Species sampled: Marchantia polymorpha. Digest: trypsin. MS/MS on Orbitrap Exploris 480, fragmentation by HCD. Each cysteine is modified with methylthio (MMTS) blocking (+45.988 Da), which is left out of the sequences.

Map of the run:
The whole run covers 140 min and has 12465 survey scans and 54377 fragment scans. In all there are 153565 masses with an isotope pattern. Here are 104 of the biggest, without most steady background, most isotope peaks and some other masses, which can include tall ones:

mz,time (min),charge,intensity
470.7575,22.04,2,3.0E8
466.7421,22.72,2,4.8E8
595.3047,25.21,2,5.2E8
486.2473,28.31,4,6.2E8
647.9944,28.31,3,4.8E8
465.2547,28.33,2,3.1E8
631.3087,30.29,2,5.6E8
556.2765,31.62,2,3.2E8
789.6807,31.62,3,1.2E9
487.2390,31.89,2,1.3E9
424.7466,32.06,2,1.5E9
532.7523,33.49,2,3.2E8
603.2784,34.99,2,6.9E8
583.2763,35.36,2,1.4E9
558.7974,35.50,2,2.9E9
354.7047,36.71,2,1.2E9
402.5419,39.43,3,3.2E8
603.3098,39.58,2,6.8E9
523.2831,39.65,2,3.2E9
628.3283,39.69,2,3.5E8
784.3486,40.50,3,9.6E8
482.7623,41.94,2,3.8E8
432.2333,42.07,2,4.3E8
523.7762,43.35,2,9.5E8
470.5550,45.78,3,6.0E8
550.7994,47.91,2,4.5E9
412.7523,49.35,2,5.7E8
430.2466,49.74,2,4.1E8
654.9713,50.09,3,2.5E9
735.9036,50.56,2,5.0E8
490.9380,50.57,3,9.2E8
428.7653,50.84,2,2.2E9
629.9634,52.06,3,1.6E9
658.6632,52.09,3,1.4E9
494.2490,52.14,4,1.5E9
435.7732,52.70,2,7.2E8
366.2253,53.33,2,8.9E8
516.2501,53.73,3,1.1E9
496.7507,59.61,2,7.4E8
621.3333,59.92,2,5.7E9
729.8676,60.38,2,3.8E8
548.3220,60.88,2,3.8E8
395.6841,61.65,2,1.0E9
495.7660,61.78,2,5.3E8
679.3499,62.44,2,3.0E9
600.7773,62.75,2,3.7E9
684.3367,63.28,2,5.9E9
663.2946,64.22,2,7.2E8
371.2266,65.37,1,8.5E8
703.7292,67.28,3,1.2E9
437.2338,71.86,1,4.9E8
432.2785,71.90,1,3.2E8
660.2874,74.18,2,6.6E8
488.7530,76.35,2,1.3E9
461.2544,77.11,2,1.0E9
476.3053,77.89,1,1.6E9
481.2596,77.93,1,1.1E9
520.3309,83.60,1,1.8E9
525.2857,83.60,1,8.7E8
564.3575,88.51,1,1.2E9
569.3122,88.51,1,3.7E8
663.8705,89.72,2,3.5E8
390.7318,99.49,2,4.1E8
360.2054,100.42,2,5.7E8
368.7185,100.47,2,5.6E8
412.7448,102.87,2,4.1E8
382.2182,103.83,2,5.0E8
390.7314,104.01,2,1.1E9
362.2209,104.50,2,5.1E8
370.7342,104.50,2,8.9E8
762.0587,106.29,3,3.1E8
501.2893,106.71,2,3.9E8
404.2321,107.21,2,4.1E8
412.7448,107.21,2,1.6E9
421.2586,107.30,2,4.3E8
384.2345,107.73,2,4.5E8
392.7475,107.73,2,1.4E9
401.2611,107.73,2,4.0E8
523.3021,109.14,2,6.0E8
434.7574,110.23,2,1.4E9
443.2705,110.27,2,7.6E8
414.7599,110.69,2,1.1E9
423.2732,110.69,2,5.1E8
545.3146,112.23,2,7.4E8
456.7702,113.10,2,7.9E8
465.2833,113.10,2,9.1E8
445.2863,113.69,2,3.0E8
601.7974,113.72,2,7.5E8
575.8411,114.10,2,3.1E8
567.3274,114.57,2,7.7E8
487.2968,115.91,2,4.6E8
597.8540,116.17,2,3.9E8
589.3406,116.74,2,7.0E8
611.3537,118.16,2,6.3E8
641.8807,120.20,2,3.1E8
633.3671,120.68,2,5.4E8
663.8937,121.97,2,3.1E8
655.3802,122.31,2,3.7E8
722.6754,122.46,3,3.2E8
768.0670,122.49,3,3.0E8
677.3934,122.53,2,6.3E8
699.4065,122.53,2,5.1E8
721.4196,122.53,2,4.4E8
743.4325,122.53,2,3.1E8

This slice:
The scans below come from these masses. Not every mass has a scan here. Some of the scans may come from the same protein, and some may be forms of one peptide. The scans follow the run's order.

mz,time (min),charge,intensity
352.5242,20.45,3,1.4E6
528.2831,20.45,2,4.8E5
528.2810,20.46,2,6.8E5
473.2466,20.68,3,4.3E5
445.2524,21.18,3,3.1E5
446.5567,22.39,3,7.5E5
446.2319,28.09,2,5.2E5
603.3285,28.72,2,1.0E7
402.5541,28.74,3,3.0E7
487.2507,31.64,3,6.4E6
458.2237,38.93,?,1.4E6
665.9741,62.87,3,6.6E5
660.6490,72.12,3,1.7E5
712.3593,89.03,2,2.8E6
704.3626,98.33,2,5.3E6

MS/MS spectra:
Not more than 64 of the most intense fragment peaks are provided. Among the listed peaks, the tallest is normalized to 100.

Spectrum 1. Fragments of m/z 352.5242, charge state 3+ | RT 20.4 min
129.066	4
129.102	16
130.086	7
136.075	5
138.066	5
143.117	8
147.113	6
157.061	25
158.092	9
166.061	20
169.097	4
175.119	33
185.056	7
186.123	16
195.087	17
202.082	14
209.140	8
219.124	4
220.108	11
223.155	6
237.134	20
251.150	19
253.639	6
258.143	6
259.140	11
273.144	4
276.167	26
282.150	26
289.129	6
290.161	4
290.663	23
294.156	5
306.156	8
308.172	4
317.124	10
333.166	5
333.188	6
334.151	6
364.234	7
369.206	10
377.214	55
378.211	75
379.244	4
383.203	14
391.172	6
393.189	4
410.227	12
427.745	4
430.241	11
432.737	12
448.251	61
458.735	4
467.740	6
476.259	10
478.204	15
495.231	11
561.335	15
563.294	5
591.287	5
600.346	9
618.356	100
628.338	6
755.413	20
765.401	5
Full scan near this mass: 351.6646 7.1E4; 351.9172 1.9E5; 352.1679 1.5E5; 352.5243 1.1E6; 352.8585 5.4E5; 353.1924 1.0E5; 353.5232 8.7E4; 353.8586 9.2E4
Assignment: SNVHGIATTR
Estimated confidence: 99%
Protein: Ubiquitin-specific protease family C19-related protein (MARPO_YA0007, A0A2R6VWY6)
Labelled peaks: y1-NH3+ 158.092, y1+ 175.119, b2-NH3+ 185.056, int. HG 195.087, b2+ 202.082, int. VH-CO 209.140, int. VH 237.134, y2-NH3+ 259.140, y2+ 276.167, int. VHG 294.156, int. HGI 308.172, y7-H2O++ 369.206, y3+ 377.214, y7++ 378.211, y8++ 427.745, y4-H2O+ 430.241, y4+ 448.251, b5-NH3+ 478.204, b5+ 495.231, y5+ 561.335, b6-NH3+ 591.287, y6-H2O+ 600.346, y6+ 618.356, y7+ 755.413

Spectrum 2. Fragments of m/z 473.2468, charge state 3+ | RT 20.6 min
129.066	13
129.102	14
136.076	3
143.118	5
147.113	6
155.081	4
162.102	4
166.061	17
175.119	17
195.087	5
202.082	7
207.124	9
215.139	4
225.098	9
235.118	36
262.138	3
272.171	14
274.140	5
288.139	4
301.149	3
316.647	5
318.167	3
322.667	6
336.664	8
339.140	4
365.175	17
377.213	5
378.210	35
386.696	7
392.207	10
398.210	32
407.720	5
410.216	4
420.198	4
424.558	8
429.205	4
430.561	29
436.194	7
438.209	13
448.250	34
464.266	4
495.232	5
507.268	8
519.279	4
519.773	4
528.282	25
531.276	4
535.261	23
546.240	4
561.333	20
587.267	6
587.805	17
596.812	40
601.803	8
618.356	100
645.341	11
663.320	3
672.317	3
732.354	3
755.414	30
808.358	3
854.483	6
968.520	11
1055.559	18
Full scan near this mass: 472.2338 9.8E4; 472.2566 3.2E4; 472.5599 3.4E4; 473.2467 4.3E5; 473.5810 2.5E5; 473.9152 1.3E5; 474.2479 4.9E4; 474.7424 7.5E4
Compared with scan 1, the neutral mass is about 362.17 Da heavier. Shared peaks include that scan's y1+, y3+, y4+, y5+, y6+, y7+ and y7++.
Assignment: GAPHSNVHGIATTR
Estimated confidence: 99%
Protein: Ubiquitin-specific protease family C19-related protein (MARPO_YA0007, A0A2R6VWY6)
Labelled peaks: b2+ 129.066, y1+ 175.119, int. HG 195.087, int. SN 202.082, int. PH-CO 207.124, int. HS 225.098, int. PH 235.118, int. ATT 274.140, int. SNV 301.149, int. HSN 339.140, y3+ 377.213, y7++ 378.210, y11+++ 398.210, b9-H2O++ 420.198, b9++ 429.205, y12+++ 430.561, int. PHSN 436.194, int. HSNV 438.209, y4+ 448.250, y10-H2O++ 519.279, y10-NH3++ 519.773, y10++ 528.282, int. PHSNV 535.261, b6-H2O+ 546.240, y5+ 561.333, y11-H2O++ 587.805, y11++ 596.812, y6+ 618.356, y12++ 645.341, b7+ 663.320, int. PHSNVH 672.317, y7+ 755.414, y8+ 854.483, y9+ 968.520, y10+ 1055.559

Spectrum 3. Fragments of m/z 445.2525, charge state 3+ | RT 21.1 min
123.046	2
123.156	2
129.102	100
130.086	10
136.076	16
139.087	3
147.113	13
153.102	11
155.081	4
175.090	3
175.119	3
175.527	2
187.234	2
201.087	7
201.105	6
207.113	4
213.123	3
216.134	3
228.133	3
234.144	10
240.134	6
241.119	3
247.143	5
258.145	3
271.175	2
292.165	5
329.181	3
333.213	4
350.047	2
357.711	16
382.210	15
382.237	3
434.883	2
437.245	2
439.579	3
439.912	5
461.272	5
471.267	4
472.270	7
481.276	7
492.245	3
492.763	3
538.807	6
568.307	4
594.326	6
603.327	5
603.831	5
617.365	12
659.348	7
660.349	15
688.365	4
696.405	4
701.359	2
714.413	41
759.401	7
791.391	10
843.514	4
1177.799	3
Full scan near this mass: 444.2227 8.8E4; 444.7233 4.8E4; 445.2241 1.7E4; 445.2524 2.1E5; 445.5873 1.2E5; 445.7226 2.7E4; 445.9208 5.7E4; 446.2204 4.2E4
Assignment: KEAYKPGVQVSK
Estimated confidence: 99%
Protein: Ubiquitin-specific protease family C19-related protein (MARPO_YA0007, A0A2R6VWY6)
Labelled peaks: y1-H2O+ 129.102, y1-NH3+ 130.086, imm Y 136.076, y1+ 147.113, y2-H2O+ 216.134, y2+ 234.144, b2-H2O+ 240.134, b2-NH3+ 241.119, b2+ 258.145, b3+ 329.181, y3+ 333.213, y7++ 357.711, int. PGVQ 382.210, b8++ 437.245, precursor-NH3+++ 439.579, y4+ 461.272, int. PGVQV 481.276, b4+ 492.245, b9-NH3++ 492.763, y10++ 538.807, int. PGVQVS 568.307, b11++ 594.326, y11++ 603.327, y11++ isotope 603.831, y6+ 617.365, y7-H2O+ 696.405, y7+ 714.413

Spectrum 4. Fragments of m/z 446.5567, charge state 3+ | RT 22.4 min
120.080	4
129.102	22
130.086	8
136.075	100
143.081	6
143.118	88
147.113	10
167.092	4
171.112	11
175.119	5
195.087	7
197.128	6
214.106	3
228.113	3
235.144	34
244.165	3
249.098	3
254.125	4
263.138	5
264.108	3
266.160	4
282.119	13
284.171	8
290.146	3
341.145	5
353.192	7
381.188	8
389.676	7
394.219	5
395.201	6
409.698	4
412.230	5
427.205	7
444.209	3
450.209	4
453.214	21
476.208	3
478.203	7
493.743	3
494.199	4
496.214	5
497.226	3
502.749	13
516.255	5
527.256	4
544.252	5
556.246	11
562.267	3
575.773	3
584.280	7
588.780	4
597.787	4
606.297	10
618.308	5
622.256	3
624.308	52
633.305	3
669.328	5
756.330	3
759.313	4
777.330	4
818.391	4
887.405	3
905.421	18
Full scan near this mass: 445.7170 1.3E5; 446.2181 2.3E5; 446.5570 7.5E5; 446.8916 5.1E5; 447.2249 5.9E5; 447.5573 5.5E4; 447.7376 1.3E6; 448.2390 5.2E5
Assignment: GLYVSGHPDQHK
Estimated confidence: 99%
Protein: Ubiquitin-specific protease family C19-related protein (MARPO_YA0007, A0A2R6VWY6)
Labelled peaks: y1-H2O+ 129.102, y1-NH3+ 130.086, imm Y 136.075, a2+ 143.118, y1+ 147.113, int. GH-CO 167.092, b2+ 171.112, int. GH 195.087, int. YV-CO 235.144, int. YV 263.138, int. SGH-H2O 264.108, y2-H2O+ 266.160, int. SGH 282.119, y2+ 284.171, int. PDQ 341.145, y6++ 381.188, y3-H2O+ 394.219, y3-NH3+ 395.201, y7++ 409.698, y3+ 412.230, y8-H2O++ 444.209, y8++ 453.214, int. HPDQ 478.203, y9-H2O++ 493.743, y9++ 502.749, y4+ 527.256, y10++ 584.280, y5-H2O+ 606.297, y5+ 624.308, precursor++ 669.328, y7+ 818.391, y8-H2O+ 887.405, y8+ 905.421

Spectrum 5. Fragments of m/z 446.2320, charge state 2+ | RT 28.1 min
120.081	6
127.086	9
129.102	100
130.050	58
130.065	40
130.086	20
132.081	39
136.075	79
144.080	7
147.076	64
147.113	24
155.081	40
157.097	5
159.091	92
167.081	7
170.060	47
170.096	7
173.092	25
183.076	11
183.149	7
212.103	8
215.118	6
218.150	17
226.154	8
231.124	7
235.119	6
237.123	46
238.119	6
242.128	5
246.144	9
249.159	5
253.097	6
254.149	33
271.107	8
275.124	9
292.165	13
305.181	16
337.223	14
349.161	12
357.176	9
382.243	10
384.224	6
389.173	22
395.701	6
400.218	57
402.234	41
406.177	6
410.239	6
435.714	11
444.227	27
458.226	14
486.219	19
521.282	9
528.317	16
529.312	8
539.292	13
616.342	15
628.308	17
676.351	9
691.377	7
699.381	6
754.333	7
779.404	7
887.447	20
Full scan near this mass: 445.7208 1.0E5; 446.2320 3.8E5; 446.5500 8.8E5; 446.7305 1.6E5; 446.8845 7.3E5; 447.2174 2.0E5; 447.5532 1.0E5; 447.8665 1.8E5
Assignment: EAYKPGVQ
Estimated confidence: 98%
Protein: Ubiquitin-specific protease family C19-related protein (MARPO_YA0007, A0A2R6VWY6)
Labelled peaks: y1-NH3+ 130.050, imm Y 136.075, y1+ 147.076, a2+ 173.092, b2-H2O+ 183.076, y2+ 246.144, int. PGV 254.149, int. KPGV 382.243, y4+ 400.218, y5+ 528.317, b6-H2O+ 628.308, y6+ 691.377

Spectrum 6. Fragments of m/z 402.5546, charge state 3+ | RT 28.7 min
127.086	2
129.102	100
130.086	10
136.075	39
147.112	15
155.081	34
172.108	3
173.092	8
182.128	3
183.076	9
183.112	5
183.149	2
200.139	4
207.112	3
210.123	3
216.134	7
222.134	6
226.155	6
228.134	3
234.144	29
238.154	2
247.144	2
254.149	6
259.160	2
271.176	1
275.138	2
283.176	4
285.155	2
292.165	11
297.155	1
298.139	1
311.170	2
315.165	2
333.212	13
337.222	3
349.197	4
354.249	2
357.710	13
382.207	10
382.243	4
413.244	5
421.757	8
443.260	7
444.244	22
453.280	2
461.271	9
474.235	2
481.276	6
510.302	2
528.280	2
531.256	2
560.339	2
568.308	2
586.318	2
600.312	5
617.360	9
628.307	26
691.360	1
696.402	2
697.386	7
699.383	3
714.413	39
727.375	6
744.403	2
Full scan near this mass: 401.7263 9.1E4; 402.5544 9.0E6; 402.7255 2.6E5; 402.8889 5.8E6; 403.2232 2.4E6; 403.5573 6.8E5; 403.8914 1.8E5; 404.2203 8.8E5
Compared with scan 3, this peptide measures about 128.09 Da lighter. The peaks in common include scan 3's y1+, y2+, y3+, y4+, y6+, y7+ and y7++.
Assignment: EAYKPGVQVSK
Estimated confidence: 99%
Protein: Ubiquitin-specific protease family C19-related protein (MARPO_YA0007, A0A2R6VWY6)
Labelled peaks: int. PG-CO 127.086, y1-H2O+ 129.102, y1-NH3+ 130.086, imm Y 136.075, y1+ 147.112, int. PG 155.081, a2+ 173.092, b2-H2O+ 183.076, int. VQ-CO 200.139, y2-H2O+ 216.134, y4-H2O++ 222.134, int. KP 226.155, int. VQ 228.134, y2+ 234.144, int. PGV 254.149, int. KPG 283.176, int. GVQ 285.155, int. YK 292.165, int. QVS-H2O 297.155, int. QVS 315.165, y3+ 333.212, y7-NH3++ 349.197, y7++ 357.710, int. PGVQ 382.207, int. KPGV 382.243, y8-NH3++ 413.244, y8++ 421.757, y4-H2O+ 443.260, y4-NH3+ 444.244, y4+ 461.271, b4-H2O+ 474.235, int. PGVQV 481.276, y5+ 560.339, int. PGVQVS 568.308, y6+ 617.360, b6-H2O+ 628.307, y7-H2O+ 696.402, y7-NH3+ 697.386, y7+ 714.413, b7-H2O+ 727.375

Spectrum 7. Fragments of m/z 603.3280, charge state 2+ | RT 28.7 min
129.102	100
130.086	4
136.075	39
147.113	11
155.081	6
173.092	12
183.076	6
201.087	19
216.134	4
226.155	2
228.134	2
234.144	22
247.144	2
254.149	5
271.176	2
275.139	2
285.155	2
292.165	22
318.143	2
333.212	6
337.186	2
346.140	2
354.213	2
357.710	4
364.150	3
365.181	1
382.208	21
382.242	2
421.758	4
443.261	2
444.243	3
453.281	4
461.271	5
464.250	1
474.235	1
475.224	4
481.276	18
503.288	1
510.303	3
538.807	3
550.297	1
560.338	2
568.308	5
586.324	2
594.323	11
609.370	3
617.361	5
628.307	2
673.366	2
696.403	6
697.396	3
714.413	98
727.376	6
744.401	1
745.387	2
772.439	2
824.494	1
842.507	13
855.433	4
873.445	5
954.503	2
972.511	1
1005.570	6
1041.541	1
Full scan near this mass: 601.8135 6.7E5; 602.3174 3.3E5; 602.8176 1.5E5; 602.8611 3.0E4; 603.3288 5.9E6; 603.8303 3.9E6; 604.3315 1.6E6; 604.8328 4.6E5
The same neutral mass as scan 6, at another charge and at about the same time. The peaks in common include scan 6's y2+, y3+, y4+, y5+, y6+, y7+, y7++ and y8++.
Assignment: EAYKPGVQVSK
Estimated confidence: 99%
Protein: Ubiquitin-specific protease family C19-related protein (MARPO_YA0007, A0A2R6VWY6)
Labelled peaks: y1-H2O+ 129.102, y1-NH3+ 130.086, imm Y 136.075, y1+ 147.113, int. PG 155.081, a2+ 173.092, b2-H2O+ 183.076, b2+ 201.087, y2-H2O+ 216.134, int. KP 226.155, int. VQ 228.134, y2+ 234.144, int. PGV 254.149, int. GVQ 285.155, int. YK 292.165, y3+ 333.212, b3-H2O+ 346.140, y7++ 357.710, b3+ 364.150, int. PGVQ 382.208, int. KPGV 382.242, y8++ 421.758, y4-H2O+ 443.261, y4-NH3+ 444.243, y4+ 461.271, b4-H2O+ 474.235, int. PGVQV 481.276, y9++ 503.288, y10++ 538.807, y5+ 560.338, int. PGVQVS 568.308, precursor-H2O++ 594.323, y6+ 617.361, b6-H2O+ 628.307, y7-H2O+ 696.403, y7+ 714.413, b7-H2O+ 727.376, b7+ 745.387, y8-H2O+ 824.494, y8+ 842.507, b8-H2O+ 855.433, b8+ 873.445, b9-H2O+ 954.503, b9+ 972.511, y9+ 1005.570, b10-H2O+ 1041.541

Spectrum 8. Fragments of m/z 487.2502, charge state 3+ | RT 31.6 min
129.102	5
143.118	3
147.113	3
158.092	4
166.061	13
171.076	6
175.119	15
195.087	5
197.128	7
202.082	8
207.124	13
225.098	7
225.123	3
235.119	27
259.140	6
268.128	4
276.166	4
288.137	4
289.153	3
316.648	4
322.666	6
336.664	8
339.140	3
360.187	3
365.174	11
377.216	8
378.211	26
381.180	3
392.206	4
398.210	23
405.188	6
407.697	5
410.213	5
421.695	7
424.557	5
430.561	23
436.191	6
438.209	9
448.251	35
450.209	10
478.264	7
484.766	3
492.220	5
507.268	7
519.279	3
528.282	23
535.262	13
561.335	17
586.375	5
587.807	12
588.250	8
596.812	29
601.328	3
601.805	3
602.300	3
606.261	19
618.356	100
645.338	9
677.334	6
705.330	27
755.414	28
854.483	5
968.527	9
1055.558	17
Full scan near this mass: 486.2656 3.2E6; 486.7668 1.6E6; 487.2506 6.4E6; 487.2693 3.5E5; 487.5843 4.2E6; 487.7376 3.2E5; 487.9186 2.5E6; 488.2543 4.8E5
Against scan 2, the neutral mass is about 42.01 Da heavier. The peaks in common include scan 2's y8+, y9+, y10+, y10++, y11++, y11+++, y12++ and y12+++. Moved by the same mass, divided by the ion's charge: that scan's b2+ to 171.076, b7+ to 705.330, b9++ to 450.209.
Assignment: [Acetyl]-GAPHSNVHGIATTR
Estimated confidence: 99%
Protein: Ubiquitin-specific protease family C19-related protein (MARPO_YA0007, A0A2R6VWY6)
Labelled peaks: y1-NH3+ 158.092, b2+ 171.076, y1+ 175.119, int. HG 195.087, int. SN 202.082, int. PH-CO 207.124, int. HS 225.098, int. PH 235.119, y2-NH3+ 259.140, b3+ 268.128, y2+ 276.166, int. HSN 339.140, y3-NH3+ 360.187, y3+ 377.216, y7++ 378.211, y11+++ 398.210, b4+ 405.188, b8++ 421.695, y12+++ 430.561, int. PHSN 436.191, int. HSNV 438.209, y4+ 448.251, b9++ 450.209, y9++ 484.766, b5+ 492.220, y10-H2O++ 519.279, y10++ 528.282, int. PHSNV 535.262, y5+ 561.335, y11-H2O++ 587.807, b6-H2O+ 588.250, y11++ 596.812, y6-NH3+ 601.328, b6+ 606.261, y6+ 618.356, y12++ 645.338, a7+ 677.334, b7+ 705.330, y7+ 755.414, y8+ 854.483, y9+ 968.527, y10+ 1055.558

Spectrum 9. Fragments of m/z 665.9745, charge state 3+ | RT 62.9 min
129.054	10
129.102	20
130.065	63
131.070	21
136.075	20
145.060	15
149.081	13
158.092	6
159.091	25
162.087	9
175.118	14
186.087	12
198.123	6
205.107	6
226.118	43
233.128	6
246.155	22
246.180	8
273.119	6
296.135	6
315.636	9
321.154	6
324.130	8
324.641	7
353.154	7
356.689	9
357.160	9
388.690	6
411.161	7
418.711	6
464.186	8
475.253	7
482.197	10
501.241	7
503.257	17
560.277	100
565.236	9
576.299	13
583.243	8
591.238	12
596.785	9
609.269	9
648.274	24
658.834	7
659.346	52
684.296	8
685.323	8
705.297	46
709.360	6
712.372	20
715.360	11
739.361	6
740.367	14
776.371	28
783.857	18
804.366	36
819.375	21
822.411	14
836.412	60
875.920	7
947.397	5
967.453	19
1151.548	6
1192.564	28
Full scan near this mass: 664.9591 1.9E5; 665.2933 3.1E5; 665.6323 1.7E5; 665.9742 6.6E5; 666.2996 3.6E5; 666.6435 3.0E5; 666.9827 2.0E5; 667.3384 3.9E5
Assignment: DRGATM[Oxidation]GVPQMPYTGGDVK
Estimated confidence: 90%
Protein: Ubiquitin-specific protease family C19-related protein (MARPO_YA0007, A0A2R6VWY6)
Labelled peaks: y1-H2O+ 129.102, imm Y 136.075, y2+ 246.180, b6-H2O++ 315.636, b6++ 324.641, b7++ 353.154, int. PQM 357.160, y8++ 418.711, y5+ 475.253, b5+ 501.241, y6+ 576.299, int. PYTGGD 591.238, y11++ 596.785, b6+ 648.274, b7+ 705.297, y7+ 739.361, b8-CH4SO+ 740.367, a8+ 776.371, b8+ 804.366, y8+ 836.412, y9+ 967.453, y11+ 1192.564

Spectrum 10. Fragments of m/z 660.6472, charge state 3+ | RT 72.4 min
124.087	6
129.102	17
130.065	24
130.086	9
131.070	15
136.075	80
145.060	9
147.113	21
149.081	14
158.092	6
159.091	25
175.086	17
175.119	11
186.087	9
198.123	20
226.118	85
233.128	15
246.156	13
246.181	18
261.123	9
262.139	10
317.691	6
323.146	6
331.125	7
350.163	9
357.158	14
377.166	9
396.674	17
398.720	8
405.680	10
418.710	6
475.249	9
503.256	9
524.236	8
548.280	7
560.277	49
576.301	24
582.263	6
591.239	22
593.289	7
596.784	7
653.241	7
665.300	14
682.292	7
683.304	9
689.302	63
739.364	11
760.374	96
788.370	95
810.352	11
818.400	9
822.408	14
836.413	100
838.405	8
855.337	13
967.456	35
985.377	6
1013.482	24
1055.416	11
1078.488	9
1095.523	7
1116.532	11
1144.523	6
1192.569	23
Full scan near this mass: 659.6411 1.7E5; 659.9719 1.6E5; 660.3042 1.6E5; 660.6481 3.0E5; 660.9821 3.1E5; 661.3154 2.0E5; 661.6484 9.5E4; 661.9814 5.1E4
Against scan 9, this peptide measures about 15.98 Da lighter. Recurring here: that scan's y5+, y6+, y7+, y8+, y8++, y9+, y11+ and y11++. Shifted by that mass: that scan's b7+ to 689.302, b8+ to 788.370.
Assignment: DRGATMGVPQMPYTGGDVK
Estimated confidence: 99%
Protein: Ubiquitin-specific protease family C19-related protein (MARPO_YA0007, A0A2R6VWY6)
Labelled peaks: y1-H2O+ 129.102, y1-NH3+ 130.086, imm Y 136.075, y1+ 147.113, int. PQ-CO 198.123, int. PQ 226.118, int. PY-CO 233.128, y2+ 246.181, int. PY 261.123, int. TGGD 331.125, int. PQM 357.158, y8++ 418.710, y5+ 475.249, y6+ 576.301, int. PYTGGD 591.239, y11++ 596.784, b7+ 689.302, y7+ 739.364, a8+ 760.374, b8+ 788.370, y8-H2O+ 818.400, y8+ 836.413, y9+ 967.456, b10+ 1013.482, y10-NH3+ 1078.488, y10+ 1095.523, a11+ 1116.532, b11+ 1144.523, y11+ 1192.569

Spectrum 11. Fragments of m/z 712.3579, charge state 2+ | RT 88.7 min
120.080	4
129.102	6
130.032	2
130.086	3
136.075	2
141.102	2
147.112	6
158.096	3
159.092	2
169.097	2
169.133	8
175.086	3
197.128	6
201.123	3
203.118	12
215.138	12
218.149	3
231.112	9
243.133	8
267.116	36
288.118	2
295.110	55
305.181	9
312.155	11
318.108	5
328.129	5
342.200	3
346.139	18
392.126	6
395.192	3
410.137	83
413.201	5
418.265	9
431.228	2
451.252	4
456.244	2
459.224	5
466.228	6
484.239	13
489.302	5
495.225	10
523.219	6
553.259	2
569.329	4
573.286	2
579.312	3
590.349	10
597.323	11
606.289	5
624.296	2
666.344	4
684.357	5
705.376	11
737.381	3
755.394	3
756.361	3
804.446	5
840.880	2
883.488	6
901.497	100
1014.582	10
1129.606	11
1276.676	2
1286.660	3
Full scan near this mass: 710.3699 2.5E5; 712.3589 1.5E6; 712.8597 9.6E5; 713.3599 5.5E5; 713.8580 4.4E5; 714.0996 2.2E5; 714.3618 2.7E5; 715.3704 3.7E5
Assignment: M[Oxidation]FDIPVDTALSAK
Estimated confidence: 99%
Protein: Ubiquitin-specific protease family C19-related protein (MARPO_YA0007, A0A2R6VWY6)
Labelled peaks: imm F 120.080, y1-H2O+ 129.102, y1-NH3+ 130.086, y1+ 147.112, int. PV-CO 169.133, int. PV 197.128, y2-NH3+ 201.123, y2+ 218.149, b2-CH4SO+ 231.112, a2+ 267.116, int. DTA 288.118, b2+ 295.110, y3+ 305.181, int. PVD 312.155, b3-CH4SO+ 346.139, b3-H2O+ 392.126, b3+ 410.137, int. PVDT 413.201, y4+ 418.265, y9++ 451.252, b4-CH4SO+ 459.224, int. PVDTA 484.239, y5+ 489.302, a4+ 495.225, b4+ 523.219, y6+ 590.349, int. PVDTAL 597.323, y7+ 705.376, y8+ 804.446, y9-H2O+ 883.488, y9+ 901.497, y10+ 1014.582, y11+ 1129.606, y12+ 1276.676

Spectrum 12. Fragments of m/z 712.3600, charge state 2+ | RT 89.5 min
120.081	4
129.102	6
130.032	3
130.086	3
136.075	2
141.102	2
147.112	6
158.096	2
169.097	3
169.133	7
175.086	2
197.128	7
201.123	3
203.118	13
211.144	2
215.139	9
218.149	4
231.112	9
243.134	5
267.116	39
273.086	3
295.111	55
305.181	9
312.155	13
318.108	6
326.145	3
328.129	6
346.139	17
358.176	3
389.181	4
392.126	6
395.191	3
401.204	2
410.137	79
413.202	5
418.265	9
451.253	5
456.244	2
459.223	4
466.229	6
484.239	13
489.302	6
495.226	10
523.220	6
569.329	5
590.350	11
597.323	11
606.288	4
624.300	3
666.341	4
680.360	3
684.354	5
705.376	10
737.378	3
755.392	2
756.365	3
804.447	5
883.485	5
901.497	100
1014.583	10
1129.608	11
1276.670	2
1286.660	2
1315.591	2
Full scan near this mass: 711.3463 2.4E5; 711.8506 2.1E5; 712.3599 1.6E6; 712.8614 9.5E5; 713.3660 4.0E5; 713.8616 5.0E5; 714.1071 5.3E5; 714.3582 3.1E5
Same precursor as scan 11. Shared peaks include that scan's y6+, y7+, y8+, y9+, y9++, y10+, y11+ and y12+.
Assignment: M[Oxidation]FDIPVDTALSAK
Estimated confidence: 99%
Protein: Ubiquitin-specific protease family C19-related protein (MARPO_YA0007, A0A2R6VWY6)
Labelled peaks: imm F 120.081, y1-H2O+ 129.102, y1-NH3+ 130.086, y1+ 147.112, int. PV-CO 169.133, int. PV 197.128, y2-NH3+ 201.123, int. IP 211.144, y2+ 218.149, b2-CH4SO+ 231.112, a2+ 267.116, b2+ 295.111, y3+ 305.181, int. PVD 312.155, b3-CH4SO+ 346.139, b3-H2O+ 392.126, int. DTAL 401.204, b3+ 410.137, int. PVDT 413.202, y4+ 418.265, y9++ 451.253, b4-CH4SO+ 459.223, int. PVDTA 484.239, y5+ 489.302, a4+ 495.226, b4+ 523.220, y6+ 590.350, int. PVDTAL 597.323, precursor-CH4SO++ 680.360, y7+ 705.376, y8+ 804.447, y9-H2O+ 883.485, y9+ 901.497, y10+ 1014.583, y11+ 1129.608, y12+ 1276.670

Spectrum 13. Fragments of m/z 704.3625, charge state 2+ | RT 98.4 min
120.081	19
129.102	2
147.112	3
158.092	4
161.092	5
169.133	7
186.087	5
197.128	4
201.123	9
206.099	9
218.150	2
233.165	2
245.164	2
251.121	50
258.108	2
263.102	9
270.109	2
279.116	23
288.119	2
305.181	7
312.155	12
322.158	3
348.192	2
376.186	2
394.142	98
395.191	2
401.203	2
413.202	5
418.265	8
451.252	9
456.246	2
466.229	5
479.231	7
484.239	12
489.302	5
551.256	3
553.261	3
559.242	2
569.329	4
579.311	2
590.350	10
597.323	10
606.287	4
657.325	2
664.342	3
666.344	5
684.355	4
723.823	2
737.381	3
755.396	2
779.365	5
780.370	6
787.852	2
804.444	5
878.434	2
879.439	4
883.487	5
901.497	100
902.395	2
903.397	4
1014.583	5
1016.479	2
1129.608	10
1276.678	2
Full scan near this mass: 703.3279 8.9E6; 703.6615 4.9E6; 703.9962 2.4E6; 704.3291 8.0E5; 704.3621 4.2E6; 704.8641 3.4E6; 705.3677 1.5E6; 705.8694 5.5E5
Compared with scan 11, this peptide measures about 15.99 Da lighter. Shared peaks include that scan's y5+, y6+, y8+, y9+, y9++, y10+, y11+ and y12+. Shifted by that mass: that scan's b2+ to 279.116, b3+ to 394.142.
Assignment: MFDIPVDTALSAK
Estimated confidence: 99%
Protein: Ubiquitin-specific protease family C19-related protein (MARPO_YA0007, A0A2R6VWY6)
Labelled peaks: imm F 120.081, y1-H2O+ 129.102, y1+ 147.112, int. PV-CO 169.133, int. PV 197.128, y2-NH3+ 201.123, y2+ 218.150, a2+ 251.121, int. FD 263.102, int. DTA-H2O 270.109, b2+ 279.116, int. DTA 288.119, y3+ 305.181, int. PVD 312.155, int. FDI 376.186, b3+ 394.142, int. DTAL 401.203, int. PVDT 413.202, y4+ 418.265, y9++ 451.252, int. PVDTA 484.239, y5+ 489.302, y6+ 590.350, int. PVDTAL 597.323, y8+ 804.444, y9-H2O+ 883.487, y9+ 901.497, y10+ 1014.583, y11+ 1129.608, y12+ 1276.678

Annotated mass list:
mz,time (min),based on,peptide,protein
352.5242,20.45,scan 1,SNVHGIATTR,Ubiquitin-specific protease family C19-related protein (A0A2R6VWY6)
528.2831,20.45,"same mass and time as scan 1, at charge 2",SNVHGIATTR,Ubiquitin-specific protease family C19-related protein (A0A2R6VWY6)
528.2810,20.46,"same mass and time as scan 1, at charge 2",SNVHGIATTR,Ubiquitin-specific protease family C19-related protein (A0A2R6VWY6)
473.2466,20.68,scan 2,GAPHSNVHGIATTR,Ubiquitin-specific protease family C19-related protein (A0A2R6VWY6)
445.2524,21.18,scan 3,KEAYKPGVQVSK,Ubiquitin-specific protease family C19-related protein (A0A2R6VWY6)
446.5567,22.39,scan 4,GLYVSGHPDQHK,Ubiquitin-specific protease family C19-related protein (A0A2R6VWY6)
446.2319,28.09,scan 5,EAYKPGVQ,Ubiquitin-specific protease family C19-related protein (A0A2R6VWY6)
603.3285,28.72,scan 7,EAYKPGVQVSK,Ubiquitin-specific protease family C19-related protein (A0A2R6VWY6)
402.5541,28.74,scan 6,EAYKPGVQVSK,Ubiquitin-specific protease family C19-related protein (A0A2R6VWY6)
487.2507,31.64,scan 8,[Acetyl]-GAPHSNVHGIATTR,Ubiquitin-specific protease family C19-related protein (A0A2R6VWY6)
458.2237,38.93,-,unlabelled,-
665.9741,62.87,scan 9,DRGATM[Oxidation]GVPQMPYTGGDVK,Ubiquitin-specific protease family C19-related protein (A0A2R6VWY6)
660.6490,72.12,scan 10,DRGATMGVPQMPYTGGDVK,Ubiquitin-specific protease family C19-related protein (A0A2R6VWY6)
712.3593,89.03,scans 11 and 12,M[Oxidation]FDIPVDTALSAK,Ubiquitin-specific protease family C19-related protein (A0A2R6VWY6)
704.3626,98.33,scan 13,MFDIPVDTALSAK,Ubiquitin-specific protease family C19-related protein (A0A2R6VWY6)

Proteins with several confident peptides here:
- Scans 1, 2, 3, 4, 5, 6, 7, 8, 9, 10, 11, 12 and 13: 8 peptides of Ubiquitin-specific protease family C19-related protein (MARPO_YA0007, A0A2R6VWY6). These scans cover residues 2-15, 24-54, 62-74 and 123-134 of its 534 residues.